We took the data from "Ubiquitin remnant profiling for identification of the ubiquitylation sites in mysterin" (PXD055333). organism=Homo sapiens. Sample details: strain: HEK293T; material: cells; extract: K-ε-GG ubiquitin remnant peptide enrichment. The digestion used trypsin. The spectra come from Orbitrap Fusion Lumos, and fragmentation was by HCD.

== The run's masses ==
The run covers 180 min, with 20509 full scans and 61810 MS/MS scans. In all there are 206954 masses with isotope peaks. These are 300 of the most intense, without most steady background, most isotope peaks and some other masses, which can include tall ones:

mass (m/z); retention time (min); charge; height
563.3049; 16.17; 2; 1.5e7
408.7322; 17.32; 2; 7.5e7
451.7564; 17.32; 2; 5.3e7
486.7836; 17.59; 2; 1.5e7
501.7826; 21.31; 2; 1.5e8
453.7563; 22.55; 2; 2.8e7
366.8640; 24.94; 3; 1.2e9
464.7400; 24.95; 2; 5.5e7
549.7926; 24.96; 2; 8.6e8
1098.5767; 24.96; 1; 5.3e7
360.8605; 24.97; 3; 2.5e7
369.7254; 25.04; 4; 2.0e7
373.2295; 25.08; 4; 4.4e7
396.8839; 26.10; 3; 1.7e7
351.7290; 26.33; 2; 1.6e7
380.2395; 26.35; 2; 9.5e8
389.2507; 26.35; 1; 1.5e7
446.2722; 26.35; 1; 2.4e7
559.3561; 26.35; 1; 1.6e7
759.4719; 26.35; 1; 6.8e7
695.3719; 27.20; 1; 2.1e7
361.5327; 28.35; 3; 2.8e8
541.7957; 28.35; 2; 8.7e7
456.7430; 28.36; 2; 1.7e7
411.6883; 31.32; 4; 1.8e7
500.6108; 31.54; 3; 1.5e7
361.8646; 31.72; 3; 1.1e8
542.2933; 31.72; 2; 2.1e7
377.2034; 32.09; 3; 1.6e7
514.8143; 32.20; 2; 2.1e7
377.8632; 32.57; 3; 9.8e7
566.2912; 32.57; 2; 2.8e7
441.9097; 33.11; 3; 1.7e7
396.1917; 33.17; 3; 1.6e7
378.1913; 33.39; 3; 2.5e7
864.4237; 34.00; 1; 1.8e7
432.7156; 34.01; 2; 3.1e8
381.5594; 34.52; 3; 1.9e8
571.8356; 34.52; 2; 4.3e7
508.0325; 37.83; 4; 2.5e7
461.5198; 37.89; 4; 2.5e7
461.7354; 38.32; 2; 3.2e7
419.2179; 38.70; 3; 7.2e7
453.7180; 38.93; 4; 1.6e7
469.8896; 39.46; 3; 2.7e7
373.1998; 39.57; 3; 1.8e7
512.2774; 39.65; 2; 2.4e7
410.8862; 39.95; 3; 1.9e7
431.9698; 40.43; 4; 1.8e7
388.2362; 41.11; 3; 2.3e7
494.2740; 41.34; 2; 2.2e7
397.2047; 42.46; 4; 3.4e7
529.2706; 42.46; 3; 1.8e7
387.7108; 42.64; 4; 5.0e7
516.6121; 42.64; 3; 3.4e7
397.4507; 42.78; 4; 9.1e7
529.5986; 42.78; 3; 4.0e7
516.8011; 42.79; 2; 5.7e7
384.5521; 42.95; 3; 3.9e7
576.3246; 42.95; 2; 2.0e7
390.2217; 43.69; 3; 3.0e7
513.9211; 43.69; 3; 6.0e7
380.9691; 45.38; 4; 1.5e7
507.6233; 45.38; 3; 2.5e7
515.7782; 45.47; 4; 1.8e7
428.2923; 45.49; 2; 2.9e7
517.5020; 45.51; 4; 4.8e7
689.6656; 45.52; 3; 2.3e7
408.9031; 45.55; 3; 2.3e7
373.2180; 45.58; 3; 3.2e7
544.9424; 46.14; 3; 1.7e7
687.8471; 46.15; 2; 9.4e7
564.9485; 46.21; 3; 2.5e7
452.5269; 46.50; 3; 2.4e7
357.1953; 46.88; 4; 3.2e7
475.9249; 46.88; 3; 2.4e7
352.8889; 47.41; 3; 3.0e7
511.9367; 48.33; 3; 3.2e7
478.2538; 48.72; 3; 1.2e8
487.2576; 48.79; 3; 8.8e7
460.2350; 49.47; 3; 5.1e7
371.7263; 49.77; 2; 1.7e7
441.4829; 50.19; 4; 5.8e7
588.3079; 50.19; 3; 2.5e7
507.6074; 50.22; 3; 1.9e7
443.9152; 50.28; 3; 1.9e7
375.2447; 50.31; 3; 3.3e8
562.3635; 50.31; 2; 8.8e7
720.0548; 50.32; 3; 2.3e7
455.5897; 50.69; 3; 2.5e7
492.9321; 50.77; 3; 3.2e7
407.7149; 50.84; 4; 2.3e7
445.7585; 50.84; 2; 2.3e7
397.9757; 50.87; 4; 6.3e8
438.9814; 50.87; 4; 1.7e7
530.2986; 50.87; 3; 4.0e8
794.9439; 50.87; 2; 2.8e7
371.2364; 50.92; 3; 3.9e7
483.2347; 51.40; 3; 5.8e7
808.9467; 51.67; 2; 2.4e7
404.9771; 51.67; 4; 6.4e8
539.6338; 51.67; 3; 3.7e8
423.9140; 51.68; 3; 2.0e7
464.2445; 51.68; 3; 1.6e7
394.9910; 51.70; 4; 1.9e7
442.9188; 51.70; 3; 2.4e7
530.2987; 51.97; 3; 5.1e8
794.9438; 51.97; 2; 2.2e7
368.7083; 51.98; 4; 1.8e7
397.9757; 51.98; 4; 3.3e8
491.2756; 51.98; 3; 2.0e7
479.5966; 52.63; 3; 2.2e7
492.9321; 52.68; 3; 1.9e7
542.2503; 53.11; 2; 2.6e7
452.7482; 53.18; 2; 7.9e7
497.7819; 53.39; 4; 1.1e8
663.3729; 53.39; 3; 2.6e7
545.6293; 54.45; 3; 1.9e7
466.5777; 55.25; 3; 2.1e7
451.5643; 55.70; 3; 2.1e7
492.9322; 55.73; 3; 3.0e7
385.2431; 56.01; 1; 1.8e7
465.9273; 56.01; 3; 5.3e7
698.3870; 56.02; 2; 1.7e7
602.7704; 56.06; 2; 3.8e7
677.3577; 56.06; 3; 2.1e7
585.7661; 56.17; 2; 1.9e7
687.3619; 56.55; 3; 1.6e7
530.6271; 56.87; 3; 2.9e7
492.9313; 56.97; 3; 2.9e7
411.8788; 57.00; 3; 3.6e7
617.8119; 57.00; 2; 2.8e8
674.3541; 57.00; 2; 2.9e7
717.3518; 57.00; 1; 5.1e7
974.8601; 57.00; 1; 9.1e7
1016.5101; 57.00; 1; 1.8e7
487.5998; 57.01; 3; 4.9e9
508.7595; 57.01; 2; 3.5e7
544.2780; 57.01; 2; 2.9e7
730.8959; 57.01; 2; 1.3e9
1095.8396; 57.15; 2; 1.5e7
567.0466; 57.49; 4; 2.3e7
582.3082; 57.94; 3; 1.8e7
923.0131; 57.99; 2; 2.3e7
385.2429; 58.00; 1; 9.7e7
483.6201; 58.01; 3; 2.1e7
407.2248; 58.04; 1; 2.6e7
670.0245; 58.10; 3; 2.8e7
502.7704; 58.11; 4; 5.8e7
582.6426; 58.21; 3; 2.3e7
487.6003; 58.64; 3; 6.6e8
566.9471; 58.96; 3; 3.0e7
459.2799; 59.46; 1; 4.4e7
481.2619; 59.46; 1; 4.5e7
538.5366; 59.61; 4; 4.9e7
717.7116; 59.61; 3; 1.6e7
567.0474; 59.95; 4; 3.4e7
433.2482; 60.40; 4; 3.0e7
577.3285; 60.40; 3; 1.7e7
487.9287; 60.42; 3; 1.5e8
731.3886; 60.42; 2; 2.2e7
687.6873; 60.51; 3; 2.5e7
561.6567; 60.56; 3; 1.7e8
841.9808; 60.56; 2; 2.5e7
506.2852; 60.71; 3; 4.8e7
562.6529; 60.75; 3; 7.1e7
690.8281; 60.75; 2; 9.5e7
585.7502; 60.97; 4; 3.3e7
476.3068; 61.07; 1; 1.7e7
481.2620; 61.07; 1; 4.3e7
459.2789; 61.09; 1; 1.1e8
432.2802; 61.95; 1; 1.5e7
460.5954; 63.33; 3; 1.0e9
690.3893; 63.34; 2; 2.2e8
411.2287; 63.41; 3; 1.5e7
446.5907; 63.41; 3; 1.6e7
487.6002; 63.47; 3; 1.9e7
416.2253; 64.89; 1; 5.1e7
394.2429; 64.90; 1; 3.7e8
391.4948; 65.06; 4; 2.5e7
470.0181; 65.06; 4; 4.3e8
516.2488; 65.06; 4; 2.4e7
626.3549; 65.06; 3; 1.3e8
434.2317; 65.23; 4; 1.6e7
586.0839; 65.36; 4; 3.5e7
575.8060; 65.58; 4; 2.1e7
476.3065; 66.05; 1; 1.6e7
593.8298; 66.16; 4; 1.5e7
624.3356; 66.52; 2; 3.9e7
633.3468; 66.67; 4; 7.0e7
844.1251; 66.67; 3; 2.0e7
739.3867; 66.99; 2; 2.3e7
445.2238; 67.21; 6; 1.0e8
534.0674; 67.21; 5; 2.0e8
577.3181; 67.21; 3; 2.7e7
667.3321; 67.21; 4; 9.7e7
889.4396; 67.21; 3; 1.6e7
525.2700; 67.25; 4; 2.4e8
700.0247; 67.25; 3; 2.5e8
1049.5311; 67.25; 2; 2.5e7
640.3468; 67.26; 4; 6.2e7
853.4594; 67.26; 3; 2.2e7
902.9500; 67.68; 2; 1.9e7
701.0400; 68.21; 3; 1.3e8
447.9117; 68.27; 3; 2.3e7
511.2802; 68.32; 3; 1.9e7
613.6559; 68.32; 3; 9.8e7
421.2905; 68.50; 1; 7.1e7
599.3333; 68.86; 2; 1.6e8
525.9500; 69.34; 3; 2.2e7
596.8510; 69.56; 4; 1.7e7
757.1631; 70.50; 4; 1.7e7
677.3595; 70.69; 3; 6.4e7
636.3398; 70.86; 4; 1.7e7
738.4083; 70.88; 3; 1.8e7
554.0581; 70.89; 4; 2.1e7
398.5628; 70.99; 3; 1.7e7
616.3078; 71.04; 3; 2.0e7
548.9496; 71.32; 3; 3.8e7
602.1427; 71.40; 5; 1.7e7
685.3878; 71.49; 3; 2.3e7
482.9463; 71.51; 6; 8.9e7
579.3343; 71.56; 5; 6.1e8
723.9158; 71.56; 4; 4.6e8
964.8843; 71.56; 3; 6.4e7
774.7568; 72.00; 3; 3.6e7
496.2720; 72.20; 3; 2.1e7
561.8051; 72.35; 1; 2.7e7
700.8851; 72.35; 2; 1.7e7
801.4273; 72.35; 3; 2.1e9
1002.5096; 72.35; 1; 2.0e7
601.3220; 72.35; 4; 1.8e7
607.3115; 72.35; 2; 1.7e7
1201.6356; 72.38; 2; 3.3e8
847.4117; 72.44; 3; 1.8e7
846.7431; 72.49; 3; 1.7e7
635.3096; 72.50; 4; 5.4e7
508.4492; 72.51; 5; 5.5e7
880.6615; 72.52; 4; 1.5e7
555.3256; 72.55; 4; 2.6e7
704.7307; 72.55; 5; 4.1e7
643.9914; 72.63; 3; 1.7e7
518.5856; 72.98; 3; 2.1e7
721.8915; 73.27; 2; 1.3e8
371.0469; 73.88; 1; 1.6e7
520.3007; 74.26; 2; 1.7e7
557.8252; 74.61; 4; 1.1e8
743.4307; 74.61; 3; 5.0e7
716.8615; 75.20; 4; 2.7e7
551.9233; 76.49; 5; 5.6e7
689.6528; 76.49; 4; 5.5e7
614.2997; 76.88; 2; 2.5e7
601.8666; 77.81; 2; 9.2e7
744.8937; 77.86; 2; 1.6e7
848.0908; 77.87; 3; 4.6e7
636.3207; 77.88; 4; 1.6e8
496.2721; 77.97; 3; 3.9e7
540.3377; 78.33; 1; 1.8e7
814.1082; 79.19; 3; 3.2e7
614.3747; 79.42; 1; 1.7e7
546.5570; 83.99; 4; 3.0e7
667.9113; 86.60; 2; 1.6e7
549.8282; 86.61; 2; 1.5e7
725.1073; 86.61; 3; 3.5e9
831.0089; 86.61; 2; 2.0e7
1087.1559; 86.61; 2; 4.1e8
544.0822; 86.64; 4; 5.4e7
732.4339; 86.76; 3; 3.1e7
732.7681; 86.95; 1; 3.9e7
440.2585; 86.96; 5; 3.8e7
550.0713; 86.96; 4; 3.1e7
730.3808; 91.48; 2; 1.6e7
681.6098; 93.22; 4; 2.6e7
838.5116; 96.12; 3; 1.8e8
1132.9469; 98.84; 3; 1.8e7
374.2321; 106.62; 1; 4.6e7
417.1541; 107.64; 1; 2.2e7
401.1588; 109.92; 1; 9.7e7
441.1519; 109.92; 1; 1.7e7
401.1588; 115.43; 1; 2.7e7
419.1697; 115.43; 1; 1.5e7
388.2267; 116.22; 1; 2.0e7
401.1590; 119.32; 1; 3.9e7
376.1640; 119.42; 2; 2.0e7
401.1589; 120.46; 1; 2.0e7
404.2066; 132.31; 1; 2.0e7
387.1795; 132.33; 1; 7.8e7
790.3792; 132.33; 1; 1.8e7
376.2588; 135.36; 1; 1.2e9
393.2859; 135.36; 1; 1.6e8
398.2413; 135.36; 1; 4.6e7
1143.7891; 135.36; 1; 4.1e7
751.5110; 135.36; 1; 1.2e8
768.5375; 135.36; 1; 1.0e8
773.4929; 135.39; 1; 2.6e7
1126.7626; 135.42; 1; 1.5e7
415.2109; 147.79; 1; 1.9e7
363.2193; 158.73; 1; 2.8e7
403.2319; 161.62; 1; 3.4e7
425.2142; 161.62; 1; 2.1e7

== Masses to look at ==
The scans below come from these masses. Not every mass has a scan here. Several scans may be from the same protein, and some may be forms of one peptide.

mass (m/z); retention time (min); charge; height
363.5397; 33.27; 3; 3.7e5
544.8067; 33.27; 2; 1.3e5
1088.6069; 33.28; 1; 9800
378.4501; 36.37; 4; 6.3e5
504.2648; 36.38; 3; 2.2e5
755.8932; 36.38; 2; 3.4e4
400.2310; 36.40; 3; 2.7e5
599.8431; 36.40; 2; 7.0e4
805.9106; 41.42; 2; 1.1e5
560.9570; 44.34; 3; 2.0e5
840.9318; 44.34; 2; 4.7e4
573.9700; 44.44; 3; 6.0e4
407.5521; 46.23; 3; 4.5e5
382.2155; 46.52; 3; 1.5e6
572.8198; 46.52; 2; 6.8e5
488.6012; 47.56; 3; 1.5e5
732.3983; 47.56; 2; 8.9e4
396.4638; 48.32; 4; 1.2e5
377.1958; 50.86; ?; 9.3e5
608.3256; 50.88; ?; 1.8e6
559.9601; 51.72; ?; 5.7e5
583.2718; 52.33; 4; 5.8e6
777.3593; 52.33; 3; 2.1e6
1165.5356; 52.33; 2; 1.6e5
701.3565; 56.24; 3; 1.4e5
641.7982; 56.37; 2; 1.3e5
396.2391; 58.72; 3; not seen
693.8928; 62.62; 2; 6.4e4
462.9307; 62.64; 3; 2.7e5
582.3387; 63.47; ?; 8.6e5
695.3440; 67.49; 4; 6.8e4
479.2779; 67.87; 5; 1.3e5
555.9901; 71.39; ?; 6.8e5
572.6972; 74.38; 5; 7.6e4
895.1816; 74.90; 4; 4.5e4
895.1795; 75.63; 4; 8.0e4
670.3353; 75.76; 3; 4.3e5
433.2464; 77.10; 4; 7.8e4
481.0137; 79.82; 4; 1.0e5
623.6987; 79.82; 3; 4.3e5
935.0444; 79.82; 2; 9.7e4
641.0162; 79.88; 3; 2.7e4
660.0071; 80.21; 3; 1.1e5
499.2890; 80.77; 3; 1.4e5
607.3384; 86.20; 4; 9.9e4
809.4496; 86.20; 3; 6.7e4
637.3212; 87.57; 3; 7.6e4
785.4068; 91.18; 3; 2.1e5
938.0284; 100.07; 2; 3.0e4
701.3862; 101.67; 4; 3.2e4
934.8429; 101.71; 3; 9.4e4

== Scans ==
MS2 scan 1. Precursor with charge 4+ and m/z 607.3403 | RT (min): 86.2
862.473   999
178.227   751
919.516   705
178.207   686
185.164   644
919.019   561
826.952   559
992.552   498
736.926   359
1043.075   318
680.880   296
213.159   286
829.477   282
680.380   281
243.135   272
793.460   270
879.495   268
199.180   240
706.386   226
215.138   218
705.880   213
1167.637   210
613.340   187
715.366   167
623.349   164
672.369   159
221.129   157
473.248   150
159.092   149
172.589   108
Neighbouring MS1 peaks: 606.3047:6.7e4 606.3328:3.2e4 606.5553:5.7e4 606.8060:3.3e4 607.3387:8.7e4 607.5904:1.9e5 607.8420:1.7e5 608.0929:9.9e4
Candidate: VLETFLAK[+114.0429]SRPELLEYYIK
Confidence: near certain
Other contenders: none
Peak annotations: 185.164: a_2; 213.159: b_2; 215.138: int LE-CO; 243.135: int LE; 705.880: y_11 2+; 706.386: y_11 2+ iso1; 715.366: y_5; 826.952: y_12 2+; 862.473: y_13 2+; 919.019: y_14 2+; 919.516: y_14 2+ iso1; 992.552: y_15 2+; 1043.075: y_16 2+; 1167.637: y_9

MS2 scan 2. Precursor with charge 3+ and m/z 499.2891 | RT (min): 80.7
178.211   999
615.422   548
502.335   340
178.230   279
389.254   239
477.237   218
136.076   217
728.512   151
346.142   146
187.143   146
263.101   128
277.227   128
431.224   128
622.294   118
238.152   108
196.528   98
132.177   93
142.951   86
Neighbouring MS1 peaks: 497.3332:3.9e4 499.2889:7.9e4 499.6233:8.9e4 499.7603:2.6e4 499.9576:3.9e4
Candidate: FDTIYQILLK[+114.0429]K
Confidence: very likely
Other contenders: FDTIYQILLKK[+114.0429] [long shot]
Peak annotations (best match): 136.076: Y immonium; 263.101: b_2; 346.142: b_3-H2O; 389.254: y_2; 477.237: b_4; 502.335: y_3; 615.422: y_4; 622.294: b_5-H2O; 728.512: y_5

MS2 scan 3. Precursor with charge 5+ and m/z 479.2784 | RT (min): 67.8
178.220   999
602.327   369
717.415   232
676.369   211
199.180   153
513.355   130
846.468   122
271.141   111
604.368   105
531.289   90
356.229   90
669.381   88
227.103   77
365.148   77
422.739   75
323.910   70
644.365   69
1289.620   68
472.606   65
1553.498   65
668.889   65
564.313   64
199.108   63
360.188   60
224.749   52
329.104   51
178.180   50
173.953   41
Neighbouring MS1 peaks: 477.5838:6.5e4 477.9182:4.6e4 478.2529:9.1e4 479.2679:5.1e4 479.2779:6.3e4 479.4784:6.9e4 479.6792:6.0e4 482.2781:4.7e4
Candidate: GISTKPVYIPEVELNHK[+114.0429]LIK
Confidence: toss-up
Other contenders: GISTKPVYIPEVELNHKLIK[+114.0429] [long shot]
Peak annotations (best match): 604.368: y_9 2+; 668.889: y_10 2+; 717.415: y_11 2+; 846.468: b_8

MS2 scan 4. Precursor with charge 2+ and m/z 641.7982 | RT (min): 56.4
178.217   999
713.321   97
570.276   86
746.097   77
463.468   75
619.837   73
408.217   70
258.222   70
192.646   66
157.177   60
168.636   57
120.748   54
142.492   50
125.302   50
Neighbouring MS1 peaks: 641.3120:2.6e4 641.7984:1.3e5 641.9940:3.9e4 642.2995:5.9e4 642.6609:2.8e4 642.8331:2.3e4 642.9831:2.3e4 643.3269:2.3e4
Candidate: no peptide assigned

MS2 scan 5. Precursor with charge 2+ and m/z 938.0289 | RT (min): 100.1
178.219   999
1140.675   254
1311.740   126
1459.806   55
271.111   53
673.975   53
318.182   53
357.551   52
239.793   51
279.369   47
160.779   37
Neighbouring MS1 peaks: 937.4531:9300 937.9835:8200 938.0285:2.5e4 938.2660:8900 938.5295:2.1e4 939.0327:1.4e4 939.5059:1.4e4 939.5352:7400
Candidate: GIFVFGNPQLSVIALGSR
Confidence: toss-up
Other contenders: none
Peak annotations: 318.182: b_3; 1140.675: y_11; 1311.740: y_13

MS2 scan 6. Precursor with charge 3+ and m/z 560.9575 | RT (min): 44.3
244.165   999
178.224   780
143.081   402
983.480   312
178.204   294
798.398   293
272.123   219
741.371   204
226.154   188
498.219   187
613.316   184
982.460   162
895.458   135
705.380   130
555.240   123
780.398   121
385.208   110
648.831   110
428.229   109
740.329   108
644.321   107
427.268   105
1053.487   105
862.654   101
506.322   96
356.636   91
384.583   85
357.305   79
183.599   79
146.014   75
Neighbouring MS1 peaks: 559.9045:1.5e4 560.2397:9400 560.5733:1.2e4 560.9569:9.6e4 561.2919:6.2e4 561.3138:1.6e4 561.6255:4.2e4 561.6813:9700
Candidate: AAELAK[+114.0429]GQGPGEVDPK
Confidence: near certain
Other contenders: none
Peak annotations: 143.081: b_2; 226.154: y_2-H2O; 244.165: y_2; 272.123: b_3; 385.208: b_4; 427.268: int LAK[+114.0429]; 498.219: int PGEVD; 613.316: y_11 2+; 644.321: y_6; 648.831: y_12 2+; 705.380: y_13 2+; 741.371: y_7; 780.398: y_8-H2O; 798.398: y_8; 983.480: y_10

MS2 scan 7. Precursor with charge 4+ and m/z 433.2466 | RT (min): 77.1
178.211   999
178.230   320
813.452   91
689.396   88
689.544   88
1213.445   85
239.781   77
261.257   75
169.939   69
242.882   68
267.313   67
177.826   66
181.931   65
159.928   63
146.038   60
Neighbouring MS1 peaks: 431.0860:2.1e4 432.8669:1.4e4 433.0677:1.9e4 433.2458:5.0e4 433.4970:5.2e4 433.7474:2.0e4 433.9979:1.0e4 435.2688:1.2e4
Candidate: K[+114.0429]LYGLLDPSVFHVK
Confidence: toss-up
Other contenders: none
Peak annotations: 689.396: b_5; 813.452: y_7

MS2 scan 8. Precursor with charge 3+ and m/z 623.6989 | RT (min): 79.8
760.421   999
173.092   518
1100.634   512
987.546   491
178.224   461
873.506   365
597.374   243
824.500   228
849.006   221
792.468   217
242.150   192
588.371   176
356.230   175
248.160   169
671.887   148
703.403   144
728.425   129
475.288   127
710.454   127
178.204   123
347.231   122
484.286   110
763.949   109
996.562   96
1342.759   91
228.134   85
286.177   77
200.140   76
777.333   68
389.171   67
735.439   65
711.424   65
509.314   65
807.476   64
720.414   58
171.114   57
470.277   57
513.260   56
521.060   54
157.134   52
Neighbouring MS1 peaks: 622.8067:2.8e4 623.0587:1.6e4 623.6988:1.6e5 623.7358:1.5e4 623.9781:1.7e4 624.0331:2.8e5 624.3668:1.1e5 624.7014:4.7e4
Candidate: TAIGALK[+114.0429]LNIGDLQVTK
Confidence: near certain
Other contenders: none
Peak annotations: 171.114: int IG; 173.092: b_2; 200.140: int LN-CO; 228.134: int LN; 242.150: int LQ; 248.160: y_2; 286.177: b_3; 347.231: y_3; 356.230: int LK[+114.0429]; 470.277: int K[+114.0429]LN; 475.288: y_4; 484.286: int GALK[+114.0429]; 509.314: b_6-H2O; 588.371: y_5; 671.887: y_11 2+; 703.403: y_6; 728.425: y_12 2+; 760.421: y_7; 763.949: y_13 2+; 792.468: y_14 2+; 849.006: y_15 2+; 873.506: y_8; 987.546: y_9; 1100.634: y_10; 1342.759: y_11

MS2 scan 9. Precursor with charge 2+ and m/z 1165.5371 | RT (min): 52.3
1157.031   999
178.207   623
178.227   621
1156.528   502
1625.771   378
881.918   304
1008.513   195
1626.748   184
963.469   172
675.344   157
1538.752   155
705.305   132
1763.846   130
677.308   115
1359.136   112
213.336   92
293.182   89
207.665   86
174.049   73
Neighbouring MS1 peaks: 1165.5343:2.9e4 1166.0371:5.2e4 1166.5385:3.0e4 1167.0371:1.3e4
Candidate: EQFYHSC[+57.0215]K[+114.0429]QYGITGENVR
Confidence: very likely
Other contenders: none
Peak annotations: 675.344: y_6; 677.308: a_5; 705.305: b_5; 881.918: y_14 2+; 963.469: y_15 2+; 1008.513: y_9; 1156.528: p-H2O 2+; 1157.031: p-NH3 2+; 1538.752: y_12; 1625.771: y_13

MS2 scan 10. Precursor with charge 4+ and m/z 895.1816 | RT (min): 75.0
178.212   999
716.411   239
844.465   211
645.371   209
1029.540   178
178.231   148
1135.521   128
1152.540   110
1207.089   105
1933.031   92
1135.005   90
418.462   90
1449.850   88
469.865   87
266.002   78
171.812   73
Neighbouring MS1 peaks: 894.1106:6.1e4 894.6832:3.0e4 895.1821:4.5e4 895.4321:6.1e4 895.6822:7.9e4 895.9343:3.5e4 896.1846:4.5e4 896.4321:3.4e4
Candidate: KIYC[+57.0215]VAC[+57.0215]QELDSDVDK[+114.0429]DNPALNAQAALSQAR
Confidence: toss-up
Other contenders: K[+114.0429]IYC[+57.0215]VAC[+57.0215]QELDSDVDKDNPALNAQAALSQAR [long shot]
Peak annotations (best match): 645.371: y_6; 716.411: y_7; 844.465: y_8; 1029.540: y_10; 1152.540: b_9

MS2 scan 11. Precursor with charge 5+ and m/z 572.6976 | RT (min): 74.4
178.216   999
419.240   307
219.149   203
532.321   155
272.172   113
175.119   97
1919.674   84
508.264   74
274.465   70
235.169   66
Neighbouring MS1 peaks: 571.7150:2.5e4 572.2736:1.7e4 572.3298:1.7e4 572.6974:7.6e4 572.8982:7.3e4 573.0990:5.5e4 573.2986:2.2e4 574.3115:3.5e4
Candidate: FVQLEGAHPLEK[+114.0429]SKWEGNYLFPR
Confidence: long shot
Other contenders: FVQLEGAHPLEKSK[+114.0429]WEGNYLFPR [long shot]
Peak annotations (best match): 175.119: y_1; 219.149: a_2; 272.172: y_2; 419.240: y_3; 532.321: y_4

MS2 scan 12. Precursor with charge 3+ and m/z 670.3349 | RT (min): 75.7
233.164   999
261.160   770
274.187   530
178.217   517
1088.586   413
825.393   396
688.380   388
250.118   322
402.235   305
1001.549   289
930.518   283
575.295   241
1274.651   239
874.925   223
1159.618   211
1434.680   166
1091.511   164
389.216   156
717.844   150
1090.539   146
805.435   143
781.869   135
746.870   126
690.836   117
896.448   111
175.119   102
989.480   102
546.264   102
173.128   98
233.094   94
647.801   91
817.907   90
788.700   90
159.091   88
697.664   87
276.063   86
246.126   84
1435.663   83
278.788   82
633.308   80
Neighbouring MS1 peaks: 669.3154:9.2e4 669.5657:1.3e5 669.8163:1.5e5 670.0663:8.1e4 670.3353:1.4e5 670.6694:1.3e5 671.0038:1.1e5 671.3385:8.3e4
Candidate: LFVSGAC[+57.0215]DASAK[+114.0429]LWDVR
Confidence: near certain
Other contenders: none
Peak annotations: 159.091: W immonium; 175.119: y_1; 233.164: a_2; 261.160: b_2; 274.187: y_2; 276.063: int C[+57.0215]D; 389.216: y_3; 575.295: y_4; 688.380: y_5; 781.869: y_13 2+; 825.393: y_14 2+; 874.925: y_15 2+; 930.518: y_6; 1001.549: y_7; 1088.586: y_8; 1159.618: y_9; 1274.651: y_10

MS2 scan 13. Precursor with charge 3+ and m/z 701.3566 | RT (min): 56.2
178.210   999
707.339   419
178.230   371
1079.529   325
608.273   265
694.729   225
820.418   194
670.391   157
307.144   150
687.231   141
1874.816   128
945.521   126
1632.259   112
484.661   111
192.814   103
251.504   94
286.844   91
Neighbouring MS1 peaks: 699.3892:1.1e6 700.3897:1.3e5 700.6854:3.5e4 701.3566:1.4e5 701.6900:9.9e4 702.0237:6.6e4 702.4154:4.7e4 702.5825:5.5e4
Candidate: TPTK[+114.0429]PSSLNNQLVSVDC[+57.0215]K
Confidence: toss-up
Other contenders: none
Peak annotations: 307.144: y_2; 608.273: y_5; 707.339: y_6; 820.418: y_7

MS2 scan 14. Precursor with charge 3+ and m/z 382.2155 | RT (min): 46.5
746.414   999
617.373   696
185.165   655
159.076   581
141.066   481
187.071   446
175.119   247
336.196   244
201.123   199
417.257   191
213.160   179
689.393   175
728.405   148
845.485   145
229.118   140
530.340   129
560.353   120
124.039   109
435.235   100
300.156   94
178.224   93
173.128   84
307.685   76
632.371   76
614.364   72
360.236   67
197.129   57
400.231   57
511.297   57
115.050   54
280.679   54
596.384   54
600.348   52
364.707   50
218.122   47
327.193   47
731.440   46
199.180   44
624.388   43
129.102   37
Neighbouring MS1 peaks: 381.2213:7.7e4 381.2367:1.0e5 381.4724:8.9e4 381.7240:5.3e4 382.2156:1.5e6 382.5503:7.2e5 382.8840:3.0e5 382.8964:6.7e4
Candidate: GELVESLK[+114.0429]R
Confidence: near certain
Other contenders: none
Peak annotations: 159.076: a_2; 173.128: int SL-CO; 175.119: y_1; 185.165: int LV-CO; 187.071: b_2; 201.123: int SL; 213.160: int LV; 229.118: int VE; 300.156: b_3; 364.707: y_5-H2O 2+; 400.231: y_2-NH3; 417.257: y_2; 530.340: y_3; 600.348: y_4-NH3; 617.373: y_4; 728.405: y_5-H2O; 746.414: y_5; 845.485: y_6

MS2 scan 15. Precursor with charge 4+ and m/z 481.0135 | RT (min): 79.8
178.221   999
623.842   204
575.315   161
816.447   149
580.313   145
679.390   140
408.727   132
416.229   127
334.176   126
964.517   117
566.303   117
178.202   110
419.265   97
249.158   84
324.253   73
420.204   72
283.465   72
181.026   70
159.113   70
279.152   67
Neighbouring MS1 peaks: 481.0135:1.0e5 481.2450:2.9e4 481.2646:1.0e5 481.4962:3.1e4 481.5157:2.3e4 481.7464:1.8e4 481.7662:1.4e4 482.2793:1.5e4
Candidate: LYGLLDPSVFHVK[+114.0429]YR
Confidence: very likely
Other contenders: none
Peak annotations: 249.158: a_2; 334.176: b_3; 408.727: y_5 2+; 416.229: y_9 3+; 566.303: y_8-H2O 2+; 575.315: y_8 2+; 623.842: y_9 2+; 679.390: y_4; 816.447: y_5

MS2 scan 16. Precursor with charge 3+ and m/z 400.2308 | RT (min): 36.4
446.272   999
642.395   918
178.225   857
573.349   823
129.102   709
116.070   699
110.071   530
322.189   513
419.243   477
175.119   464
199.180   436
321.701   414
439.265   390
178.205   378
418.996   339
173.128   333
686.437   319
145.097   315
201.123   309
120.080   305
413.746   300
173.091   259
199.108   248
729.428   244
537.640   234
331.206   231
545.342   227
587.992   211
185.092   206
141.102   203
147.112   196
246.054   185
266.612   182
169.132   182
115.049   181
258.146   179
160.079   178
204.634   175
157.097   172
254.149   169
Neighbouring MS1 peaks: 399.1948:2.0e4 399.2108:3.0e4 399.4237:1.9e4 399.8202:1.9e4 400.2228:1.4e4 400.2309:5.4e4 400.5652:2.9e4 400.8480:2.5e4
Candidate: ATVTPSPVK[+114.0429]GK
Confidence: very likely
Other contenders: none
Peak annotations: 129.102: y_1-H2O; 145.097: a_2; 147.112: y_1; 173.091: b_2; 254.149: b_3-H2O; 321.701: y_5 2+; 413.746: y_7 2+; 439.265: int PVK[+114.0429]; 446.272: y_3; 545.342: y_4; 642.395: y_5; 729.428: y_6

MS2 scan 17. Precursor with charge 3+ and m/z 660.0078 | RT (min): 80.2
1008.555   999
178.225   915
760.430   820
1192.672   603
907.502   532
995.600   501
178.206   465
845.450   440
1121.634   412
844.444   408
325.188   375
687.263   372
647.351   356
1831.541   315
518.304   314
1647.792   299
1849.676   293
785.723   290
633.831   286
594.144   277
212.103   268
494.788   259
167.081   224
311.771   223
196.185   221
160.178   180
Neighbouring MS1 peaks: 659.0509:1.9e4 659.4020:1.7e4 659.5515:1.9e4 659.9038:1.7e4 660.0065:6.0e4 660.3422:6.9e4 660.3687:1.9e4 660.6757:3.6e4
Candidate: QMTDPNVALTFLEK[+114.0429]TR
Confidence: very likely
Other contenders: none
Peak annotations: 518.304: y_3; 647.351: y_4; 760.430: y_5; 907.502: y_6; 1008.555: y_7; 1121.634: y_8; 1192.672: y_9

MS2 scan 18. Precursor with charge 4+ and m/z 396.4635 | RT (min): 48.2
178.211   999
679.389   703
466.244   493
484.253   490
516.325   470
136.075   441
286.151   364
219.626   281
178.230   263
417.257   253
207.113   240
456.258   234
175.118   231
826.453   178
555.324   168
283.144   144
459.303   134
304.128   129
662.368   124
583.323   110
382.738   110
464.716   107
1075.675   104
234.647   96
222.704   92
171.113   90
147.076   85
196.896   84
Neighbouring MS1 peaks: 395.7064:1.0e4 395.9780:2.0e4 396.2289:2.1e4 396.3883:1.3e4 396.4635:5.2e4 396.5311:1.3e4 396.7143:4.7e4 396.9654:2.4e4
Candidate: REPTVSSFYVK[+114.0429]R
Confidence: near certain
Other contenders: none
Peak annotations: 136.075: Y immonium; 175.118: y_1; 286.151: b_2; 417.257: y_2; 456.258: a_4; 466.244: b_4-H2O; 484.253: b_4; 516.325: y_3; 555.324: a_5; 583.323: b_5; 662.368: y_4-NH3; 679.389: y_4; 826.453: y_5

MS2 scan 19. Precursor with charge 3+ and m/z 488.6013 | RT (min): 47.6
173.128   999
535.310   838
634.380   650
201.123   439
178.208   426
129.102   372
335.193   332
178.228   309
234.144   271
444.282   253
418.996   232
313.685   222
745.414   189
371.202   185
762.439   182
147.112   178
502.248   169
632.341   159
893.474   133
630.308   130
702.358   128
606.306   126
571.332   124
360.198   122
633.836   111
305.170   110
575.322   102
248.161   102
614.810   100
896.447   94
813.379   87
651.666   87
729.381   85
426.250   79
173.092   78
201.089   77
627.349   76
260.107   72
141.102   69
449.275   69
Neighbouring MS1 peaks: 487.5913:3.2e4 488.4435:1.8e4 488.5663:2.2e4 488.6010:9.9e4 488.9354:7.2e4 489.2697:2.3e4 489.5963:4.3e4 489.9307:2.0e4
Candidate: TVK[+114.0429]QMQVSLTSK
Confidence: near certain
Other contenders: none
Peak annotations: 129.102: y_1-H2O; 147.112: y_1; 173.128: a_2; 201.123: b_2; 234.144: y_2; 260.107: int QM; 335.193: y_3; 371.202: int K[+114.0429]Q; 535.310: y_5; 630.308: int K[+114.0429]QMQ; 632.341: y_10 2+; 634.380: y_6; 702.358: b_5; 745.414: y_7-NH3; 762.439: y_7; 813.379: b_6-NH3; 893.474: y_8

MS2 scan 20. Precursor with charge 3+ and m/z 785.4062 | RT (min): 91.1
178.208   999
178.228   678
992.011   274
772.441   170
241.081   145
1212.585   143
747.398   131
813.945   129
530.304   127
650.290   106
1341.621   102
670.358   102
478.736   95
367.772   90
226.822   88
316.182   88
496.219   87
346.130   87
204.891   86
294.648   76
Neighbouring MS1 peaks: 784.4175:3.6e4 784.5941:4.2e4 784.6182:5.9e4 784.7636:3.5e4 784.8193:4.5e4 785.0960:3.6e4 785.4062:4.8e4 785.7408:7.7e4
Candidate: [+42.0106]-SELDQLRQEAEQLK[+114.0429]NQIR
Confidence: very likely
Other contenders: none
Peak annotations: 241.081: b_2-H2O; 530.304: y_4; 772.441: y_5; 813.945: y_12 2+; 992.011: y_15 2+; 1212.585: b_10; 1341.621: b_11

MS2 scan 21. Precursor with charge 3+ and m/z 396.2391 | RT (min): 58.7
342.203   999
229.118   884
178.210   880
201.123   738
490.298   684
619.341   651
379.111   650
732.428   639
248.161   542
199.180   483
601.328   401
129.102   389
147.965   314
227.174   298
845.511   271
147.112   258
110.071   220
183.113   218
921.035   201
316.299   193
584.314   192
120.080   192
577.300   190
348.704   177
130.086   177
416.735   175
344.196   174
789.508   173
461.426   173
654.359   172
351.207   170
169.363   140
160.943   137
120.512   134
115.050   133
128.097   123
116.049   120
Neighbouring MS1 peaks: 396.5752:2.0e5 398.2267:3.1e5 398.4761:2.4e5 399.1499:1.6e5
Candidate: LDLLLEK[+114.0429]TK
Confidence: near certain
Other contenders: none
Peak annotations: 129.102: y_1-H2O; 130.086: y_1-NH3; 147.112: y_1; 199.180: int LL-CO; 201.123: a_2; 227.174: int LL; 229.118: b_2; 248.161: y_2; 342.203: b_3; 490.298: y_3; 601.328: y_4-H2O; 619.341: y_4; 732.428: y_5; 845.511: y_6

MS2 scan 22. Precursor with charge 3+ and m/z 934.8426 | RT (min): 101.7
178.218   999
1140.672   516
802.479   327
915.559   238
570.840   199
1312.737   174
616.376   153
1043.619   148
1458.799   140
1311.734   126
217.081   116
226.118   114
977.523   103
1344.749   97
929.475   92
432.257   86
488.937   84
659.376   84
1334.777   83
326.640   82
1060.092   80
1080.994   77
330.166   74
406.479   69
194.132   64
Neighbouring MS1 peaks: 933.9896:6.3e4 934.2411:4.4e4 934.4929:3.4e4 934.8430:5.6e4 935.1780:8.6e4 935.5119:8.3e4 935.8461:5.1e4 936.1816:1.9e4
Candidate: SELENIK[+114.0429]GIFVFGNPQLSVIALGSR
Confidence: very likely
Other contenders: none
Peak annotations: 217.081: b_2; 226.118: int PQ; 330.166: b_3; 432.257: y_4; 570.840: y_11 2+; 616.376: y_6; 802.479: y_8; 915.559: y_9; 1043.619: y_10; 1140.672: y_11; 1311.734: y_13; 1312.737: y_13 iso1; 1458.799: y_14

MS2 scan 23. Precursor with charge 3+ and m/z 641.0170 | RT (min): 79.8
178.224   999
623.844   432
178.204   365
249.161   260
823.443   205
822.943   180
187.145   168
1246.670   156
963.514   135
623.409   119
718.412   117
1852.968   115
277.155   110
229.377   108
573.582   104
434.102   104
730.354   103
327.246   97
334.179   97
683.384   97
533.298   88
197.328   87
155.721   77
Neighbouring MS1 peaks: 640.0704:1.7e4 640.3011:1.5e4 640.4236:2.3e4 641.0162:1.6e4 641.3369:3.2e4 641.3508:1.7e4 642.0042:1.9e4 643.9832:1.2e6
Candidate: LYGLLDPSVFHVK[+114.0429]YR
Confidence: very likely
Other contenders: none
Peak annotations: 249.161: a_2; 277.155: b_2; 334.179: b_3; 623.844: y_9 2+; 822.943: y_13 2+; 823.443: y_13 2+ iso1; 963.514: y_6; 1246.670: y_9

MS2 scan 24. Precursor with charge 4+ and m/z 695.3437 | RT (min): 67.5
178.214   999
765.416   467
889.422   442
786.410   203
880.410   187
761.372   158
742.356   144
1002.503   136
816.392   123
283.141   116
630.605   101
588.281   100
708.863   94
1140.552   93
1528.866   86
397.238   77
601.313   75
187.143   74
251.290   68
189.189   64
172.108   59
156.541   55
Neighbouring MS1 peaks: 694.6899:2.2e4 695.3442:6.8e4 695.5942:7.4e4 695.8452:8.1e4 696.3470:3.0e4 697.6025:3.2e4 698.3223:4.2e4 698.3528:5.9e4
Candidate: MK[+114.0429]DVPGFLQQSQNSGPGQPAVWHR
Confidence: toss-up
Other contenders: none
Peak annotations: 283.141: int PGQ; 588.281: b_4; 742.356: b_6; 765.416: y_6; 816.392: y_15-NH3 2+; 880.410: y_16-NH3 2+; 889.422: b_7; 1002.503: b_8

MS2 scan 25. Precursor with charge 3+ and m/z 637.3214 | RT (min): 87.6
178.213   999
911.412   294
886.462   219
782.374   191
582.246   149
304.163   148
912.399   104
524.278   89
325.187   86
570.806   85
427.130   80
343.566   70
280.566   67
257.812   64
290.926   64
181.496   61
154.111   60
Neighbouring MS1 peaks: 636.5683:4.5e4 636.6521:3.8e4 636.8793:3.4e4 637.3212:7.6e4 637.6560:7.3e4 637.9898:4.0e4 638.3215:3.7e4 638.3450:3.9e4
Candidate: SK[+114.0429]SLLNEIESIYDER
Confidence: very likely
Other contenders: none
Peak annotations: 304.163: y_2; 582.246: y_4; 782.374: y_6; 886.462: b_7; 911.412: y_7

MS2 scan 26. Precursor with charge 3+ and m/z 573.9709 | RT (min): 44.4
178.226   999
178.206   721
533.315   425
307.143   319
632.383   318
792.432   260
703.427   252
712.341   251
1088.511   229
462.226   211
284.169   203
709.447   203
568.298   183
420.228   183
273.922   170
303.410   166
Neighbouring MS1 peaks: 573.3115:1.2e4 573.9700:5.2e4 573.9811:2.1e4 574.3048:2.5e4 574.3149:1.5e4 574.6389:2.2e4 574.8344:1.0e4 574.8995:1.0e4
Candidate: EK[+114.0429]VKSSDEAVILC[+57.0215]K
Confidence: toss-up
Other contenders: EKVK[+114.0429]SSDEAVILC[+57.0215]K [toss-up]
Peak annotations (best match): 307.143: y_2; 420.228: y_3; 533.315: y_4; 568.298: p-NH3 3+; 632.383: y_5; 703.427: y_6; 1088.511: b_9

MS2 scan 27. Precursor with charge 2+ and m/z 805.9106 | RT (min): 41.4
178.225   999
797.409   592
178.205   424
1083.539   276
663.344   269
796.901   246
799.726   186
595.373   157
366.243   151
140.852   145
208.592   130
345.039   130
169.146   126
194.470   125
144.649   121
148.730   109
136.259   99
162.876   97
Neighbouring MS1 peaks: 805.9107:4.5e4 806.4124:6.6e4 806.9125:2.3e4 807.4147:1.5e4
Candidate: no reliable match

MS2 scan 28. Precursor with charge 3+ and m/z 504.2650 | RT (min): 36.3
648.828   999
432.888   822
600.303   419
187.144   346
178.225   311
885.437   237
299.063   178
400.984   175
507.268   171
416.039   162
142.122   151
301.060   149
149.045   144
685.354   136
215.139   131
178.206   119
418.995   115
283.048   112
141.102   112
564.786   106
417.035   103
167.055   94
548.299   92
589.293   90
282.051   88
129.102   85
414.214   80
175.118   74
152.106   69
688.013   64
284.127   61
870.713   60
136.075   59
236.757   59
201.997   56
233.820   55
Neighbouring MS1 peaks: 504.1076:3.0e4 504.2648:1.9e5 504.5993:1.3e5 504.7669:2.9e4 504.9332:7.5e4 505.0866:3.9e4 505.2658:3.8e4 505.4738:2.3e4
Candidate: LTPADKAEHMK[+114.0429]R
Confidence: near certain
Other contenders: none
Peak annotations: 175.118: y_1; 187.144: a_2; 215.139: b_2; 284.127: int PAD; 432.888: y_10 3+; 507.268: y_7 2+; 548.299: y_3; 564.786: y_8 2+; 600.303: y_9 2+; 648.828: y_10 2+; 685.354: y_4; 885.437: y_6

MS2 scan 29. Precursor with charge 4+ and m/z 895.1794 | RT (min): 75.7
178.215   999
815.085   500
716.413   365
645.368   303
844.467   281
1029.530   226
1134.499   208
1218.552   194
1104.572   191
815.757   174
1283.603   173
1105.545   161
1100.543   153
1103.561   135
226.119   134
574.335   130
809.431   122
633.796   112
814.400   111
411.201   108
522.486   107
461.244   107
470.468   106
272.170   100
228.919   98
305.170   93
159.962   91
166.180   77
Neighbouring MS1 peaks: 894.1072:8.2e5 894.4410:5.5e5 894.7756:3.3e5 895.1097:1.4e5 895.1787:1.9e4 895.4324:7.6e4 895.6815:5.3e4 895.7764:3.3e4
Candidate: KIYC[+57.0215]VAC[+57.0215]QELDSDVDK[+114.0429]DNPALNAQAALSQAR
Confidence: toss-up
Other contenders: K[+114.0429]IYC[+57.0215]VAC[+57.0215]QELDSDVDKDNPALNAQAALSQAR [toss-up]
Peak annotations (best match): 461.244: y_4; 574.335: y_5; 645.368: y_6; 716.413: y_7; 844.467: y_8; 1029.530: y_10; 1134.499: b_18 2+; 1218.552: b_20 2+

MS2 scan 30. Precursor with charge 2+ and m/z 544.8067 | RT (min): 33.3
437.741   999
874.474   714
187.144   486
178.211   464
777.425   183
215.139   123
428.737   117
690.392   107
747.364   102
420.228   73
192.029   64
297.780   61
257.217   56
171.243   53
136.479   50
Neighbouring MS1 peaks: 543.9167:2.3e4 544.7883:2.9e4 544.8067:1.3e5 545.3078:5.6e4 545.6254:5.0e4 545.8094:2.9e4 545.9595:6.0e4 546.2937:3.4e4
Candidate: TLPSTK[+114.0429]ATR
Confidence: very likely
Other contenders: none
Peak annotations: 187.144: a_2; 215.139: b_2; 428.737: y_7-H2O 2+; 437.741: y_7 2+; 690.392: y_5; 777.425: y_6; 874.474: y_7

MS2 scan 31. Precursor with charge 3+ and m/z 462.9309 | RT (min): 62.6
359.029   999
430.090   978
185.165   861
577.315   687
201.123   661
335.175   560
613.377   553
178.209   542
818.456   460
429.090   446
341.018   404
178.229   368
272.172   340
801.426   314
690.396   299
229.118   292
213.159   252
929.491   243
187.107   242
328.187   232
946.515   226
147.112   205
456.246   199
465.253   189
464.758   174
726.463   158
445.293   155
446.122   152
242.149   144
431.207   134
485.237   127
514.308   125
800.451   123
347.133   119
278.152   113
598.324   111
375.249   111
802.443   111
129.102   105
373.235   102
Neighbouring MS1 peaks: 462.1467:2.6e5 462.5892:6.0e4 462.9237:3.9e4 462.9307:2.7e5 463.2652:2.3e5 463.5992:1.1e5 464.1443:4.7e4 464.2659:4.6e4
Candidate: VLDLQQIK[+114.0429]GMK
Confidence: near certain
Other contenders: none
Peak annotations: 129.102: y_1-H2O; 147.112: y_1; 185.165: a_2; 213.159: b_2; 278.152: y_2; 328.187: b_3; 335.175: y_3; 431.207: int K[+114.0429]GM; 465.253: y_7-NH3 2+; 485.237: int DLQQ; 577.315: y_4; 690.396: y_5; 801.426: y_6-NH3; 818.456: y_6; 929.491: y_7-NH3; 946.515: y_7

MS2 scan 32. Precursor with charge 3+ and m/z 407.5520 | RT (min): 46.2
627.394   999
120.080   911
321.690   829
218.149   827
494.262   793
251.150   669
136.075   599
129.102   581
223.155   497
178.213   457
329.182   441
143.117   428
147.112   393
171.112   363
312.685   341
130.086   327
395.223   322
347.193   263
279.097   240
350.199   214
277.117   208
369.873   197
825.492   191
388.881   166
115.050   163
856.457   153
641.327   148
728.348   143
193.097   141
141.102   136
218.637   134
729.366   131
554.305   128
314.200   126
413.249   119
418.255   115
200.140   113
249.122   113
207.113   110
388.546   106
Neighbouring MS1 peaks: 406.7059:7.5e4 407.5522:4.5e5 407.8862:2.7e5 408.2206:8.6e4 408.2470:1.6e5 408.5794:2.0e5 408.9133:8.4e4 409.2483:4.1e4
Candidate: HLK[+114.0429]SFFEAK
Confidence: near certain
Other contenders: none
Peak annotations: 120.080: F immonium; 129.102: y_1-H2O; 130.086: y_1-NH3; 147.112: y_1; 200.140: y_2-H2O; 218.149: y_2; 223.155: a_2; 249.122: int FE-CO; 251.150: b_2; 277.117: int FE; 329.182: y_3-H2O; 347.193: y_3; 494.262: y_4; 641.327: y_5

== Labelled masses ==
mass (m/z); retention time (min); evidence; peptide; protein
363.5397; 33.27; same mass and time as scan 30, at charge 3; TLPSTK[+114.0429]ATR; TRIM25
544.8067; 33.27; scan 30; TLPSTK[+114.0429]ATR; TRIM25
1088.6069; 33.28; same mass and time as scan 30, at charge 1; TLPSTK[+114.0429]ATR; TRIM25
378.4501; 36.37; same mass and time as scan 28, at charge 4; LTPADKAEHMK[+114.0429]R; AUP1
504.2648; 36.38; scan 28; LTPADKAEHMK[+114.0429]R; AUP1
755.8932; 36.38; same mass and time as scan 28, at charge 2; LTPADKAEHMK[+114.0429]R; AUP1
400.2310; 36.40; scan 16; ATVTPSPVK[+114.0429]GK; NUCKS1
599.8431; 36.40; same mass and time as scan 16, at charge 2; ATVTPSPVK[+114.0429]GK; NUCKS1
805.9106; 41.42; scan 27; no label; -
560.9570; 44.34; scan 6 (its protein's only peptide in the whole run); AAELAK[+114.0429]GQGPGEVDPK; NDUFB7 (rests on one peptide)
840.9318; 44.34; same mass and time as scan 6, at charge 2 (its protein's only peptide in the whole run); AAELAK[+114.0429]GQGPGEVDPK; NDUFB7 (rests on one peptide)
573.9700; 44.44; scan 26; EK[+114.0429]VKSSDEAVILC[+57.0215]K (site uncertain); PSMD13
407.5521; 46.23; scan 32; HLK[+114.0429]SFFEAK; TMED4 (or a close relative)
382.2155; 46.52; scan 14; GELVESLK[+114.0429]R; AUP1
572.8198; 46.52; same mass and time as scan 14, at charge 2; GELVESLK[+114.0429]R; AUP1
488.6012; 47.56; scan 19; TVK[+114.0429]QMQVSLTSK; F2RL1
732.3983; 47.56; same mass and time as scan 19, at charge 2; TVK[+114.0429]QMQVSLTSK; F2RL1
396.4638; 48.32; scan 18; REPTVSSFYVK[+114.0429]R; NOC4L
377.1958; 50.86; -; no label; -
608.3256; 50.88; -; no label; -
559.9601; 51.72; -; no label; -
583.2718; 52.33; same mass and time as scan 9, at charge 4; EQFYHSC[+57.0215]K[+114.0429]QYGITGENVR; CDK5RAP3
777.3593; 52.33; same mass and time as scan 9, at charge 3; EQFYHSC[+57.0215]K[+114.0429]QYGITGENVR; CDK5RAP3
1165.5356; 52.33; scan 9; EQFYHSC[+57.0215]K[+114.0429]QYGITGENVR; CDK5RAP3
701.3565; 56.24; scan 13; TPTK[+114.0429]PSSLNNQLVSVDC[+57.0215]K (uncertain); CRIM1, if the peptide is right
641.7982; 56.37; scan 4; no label; -
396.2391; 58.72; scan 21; LDLLLEK[+114.0429]TK; CDK5RAP3
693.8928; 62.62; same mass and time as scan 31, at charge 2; VLDLQQIK[+114.0429]GMK; PSMD13
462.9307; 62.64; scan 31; VLDLQQIK[+114.0429]GMK; PSMD13
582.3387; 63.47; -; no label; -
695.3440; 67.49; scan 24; MK[+114.0429]DVPGFLQQSQNSGPGQPAVWHR (uncertain); PSMD13, if the peptide is right
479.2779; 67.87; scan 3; GISTKPVYIPEVELNHK[+114.0429]LIK (only a guess); TRIM25, if the peptide is right
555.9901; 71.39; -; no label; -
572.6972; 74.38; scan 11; FVQLEGAHPLEK[+114.0429]SKWEGNYLFPR (only a guess); NOC4L, if the peptide is right
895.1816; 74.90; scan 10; KIYC[+57.0215]VAC[+57.0215]QELDSDVDK[+114.0429]DNPALNAQAALSQAR (uncertain); ZNRD2, if the peptide is right
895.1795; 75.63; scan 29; KIYC[+57.0215]VAC[+57.0215]QELDSDVDK[+114.0429]DNPALNAQAALSQAR (site uncertain); ZNRD2
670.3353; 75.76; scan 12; LFVSGAC[+57.0215]DASAK[+114.0429]LWDVR; GNB1
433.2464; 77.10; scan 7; K[+114.0429]LYGLLDPSVFHVK (uncertain); NOC4L, if the peptide is right
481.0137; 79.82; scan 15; LYGLLDPSVFHVK[+114.0429]YR; NOC4L
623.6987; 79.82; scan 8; TAIGALK[+114.0429]LNIGDLQVTK; PSMD13
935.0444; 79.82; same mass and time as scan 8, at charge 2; TAIGALK[+114.0429]LNIGDLQVTK; PSMD13
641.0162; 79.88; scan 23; LYGLLDPSVFHVK[+114.0429]YR; NOC4L
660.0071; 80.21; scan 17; QMTDPNVALTFLEK[+114.0429]TR; PSMD13
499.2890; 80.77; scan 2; FDTIYQILLK[+114.0429]K (site uncertain); TRIM25
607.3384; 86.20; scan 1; VLETFLAK[+114.0429]SRPELLEYYIK; TRIM25
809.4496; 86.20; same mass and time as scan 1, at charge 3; VLETFLAK[+114.0429]SRPELLEYYIK; TRIM25
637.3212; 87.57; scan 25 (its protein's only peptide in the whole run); SK[+114.0429]SLLNEIESIYDER; SIN3A (rests on one peptide)
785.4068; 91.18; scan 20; [+42.0106]-SELDQLRQEAEQLK[+114.0429]NQIR; GNB1
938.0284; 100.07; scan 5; GIFVFGNPQLSVIALGSR (uncertain); SGPL1, if the peptide is right
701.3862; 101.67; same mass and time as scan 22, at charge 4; SELENIK[+114.0429]GIFVFGNPQLSVIALGSR; SGPL1
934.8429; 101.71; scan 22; SELENIK[+114.0429]GIFVFGNPQLSVIALGSR; SGPL1

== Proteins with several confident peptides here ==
- Scans 1, 2 and 30: 3 peptides of E3 ubiquitin/ISG15 ligase TRIM25 (TRIM25, Q14258). These scans cover residues 274-284, 440-458 and 568-576 of its 630 residues. Scan 3 may belong here too.
- Scans 8, 17, 26 and 31: 4 peptides of 26S proteasome non-ATPase regulatory subunit 13 (PSMD13, Q9UNM6). These scans cover residues 86-132 and 340-350 of its 376 residues. Scan 24 may belong here too.
- Scans 9 and 21: 2 peptides of CDK5 regulatory subunit-associated protein 3 (CDK5RAP3, Q96JB5). These scans cover residues 159-176 and 472-480 of its 506 residues.
- Scans 12 and 20: 2 peptides of Guanine nucleotide-binding protein G(I)/G(S)/G(T) subunit beta-1 (GNB1, P62873). These scans cover residues 2-19 and 198-214 of its 340 residues.
- Scans 14 and 28: 2 peptides of Lipid droplet-regulating VLDL assembly factor AUP1 (AUP1, Q9Y679). These scans cover residues 136-144 and 259-270 of its 410 residues.
- Scans 15, 18 and 23: 2 peptides of Nucleolar complex protein 4 homolog (NOC4L, Q9BVI4). These scans cover residues 222-233 and 330-344 of its 516 residues. Scans 7 and 11 may belong here too.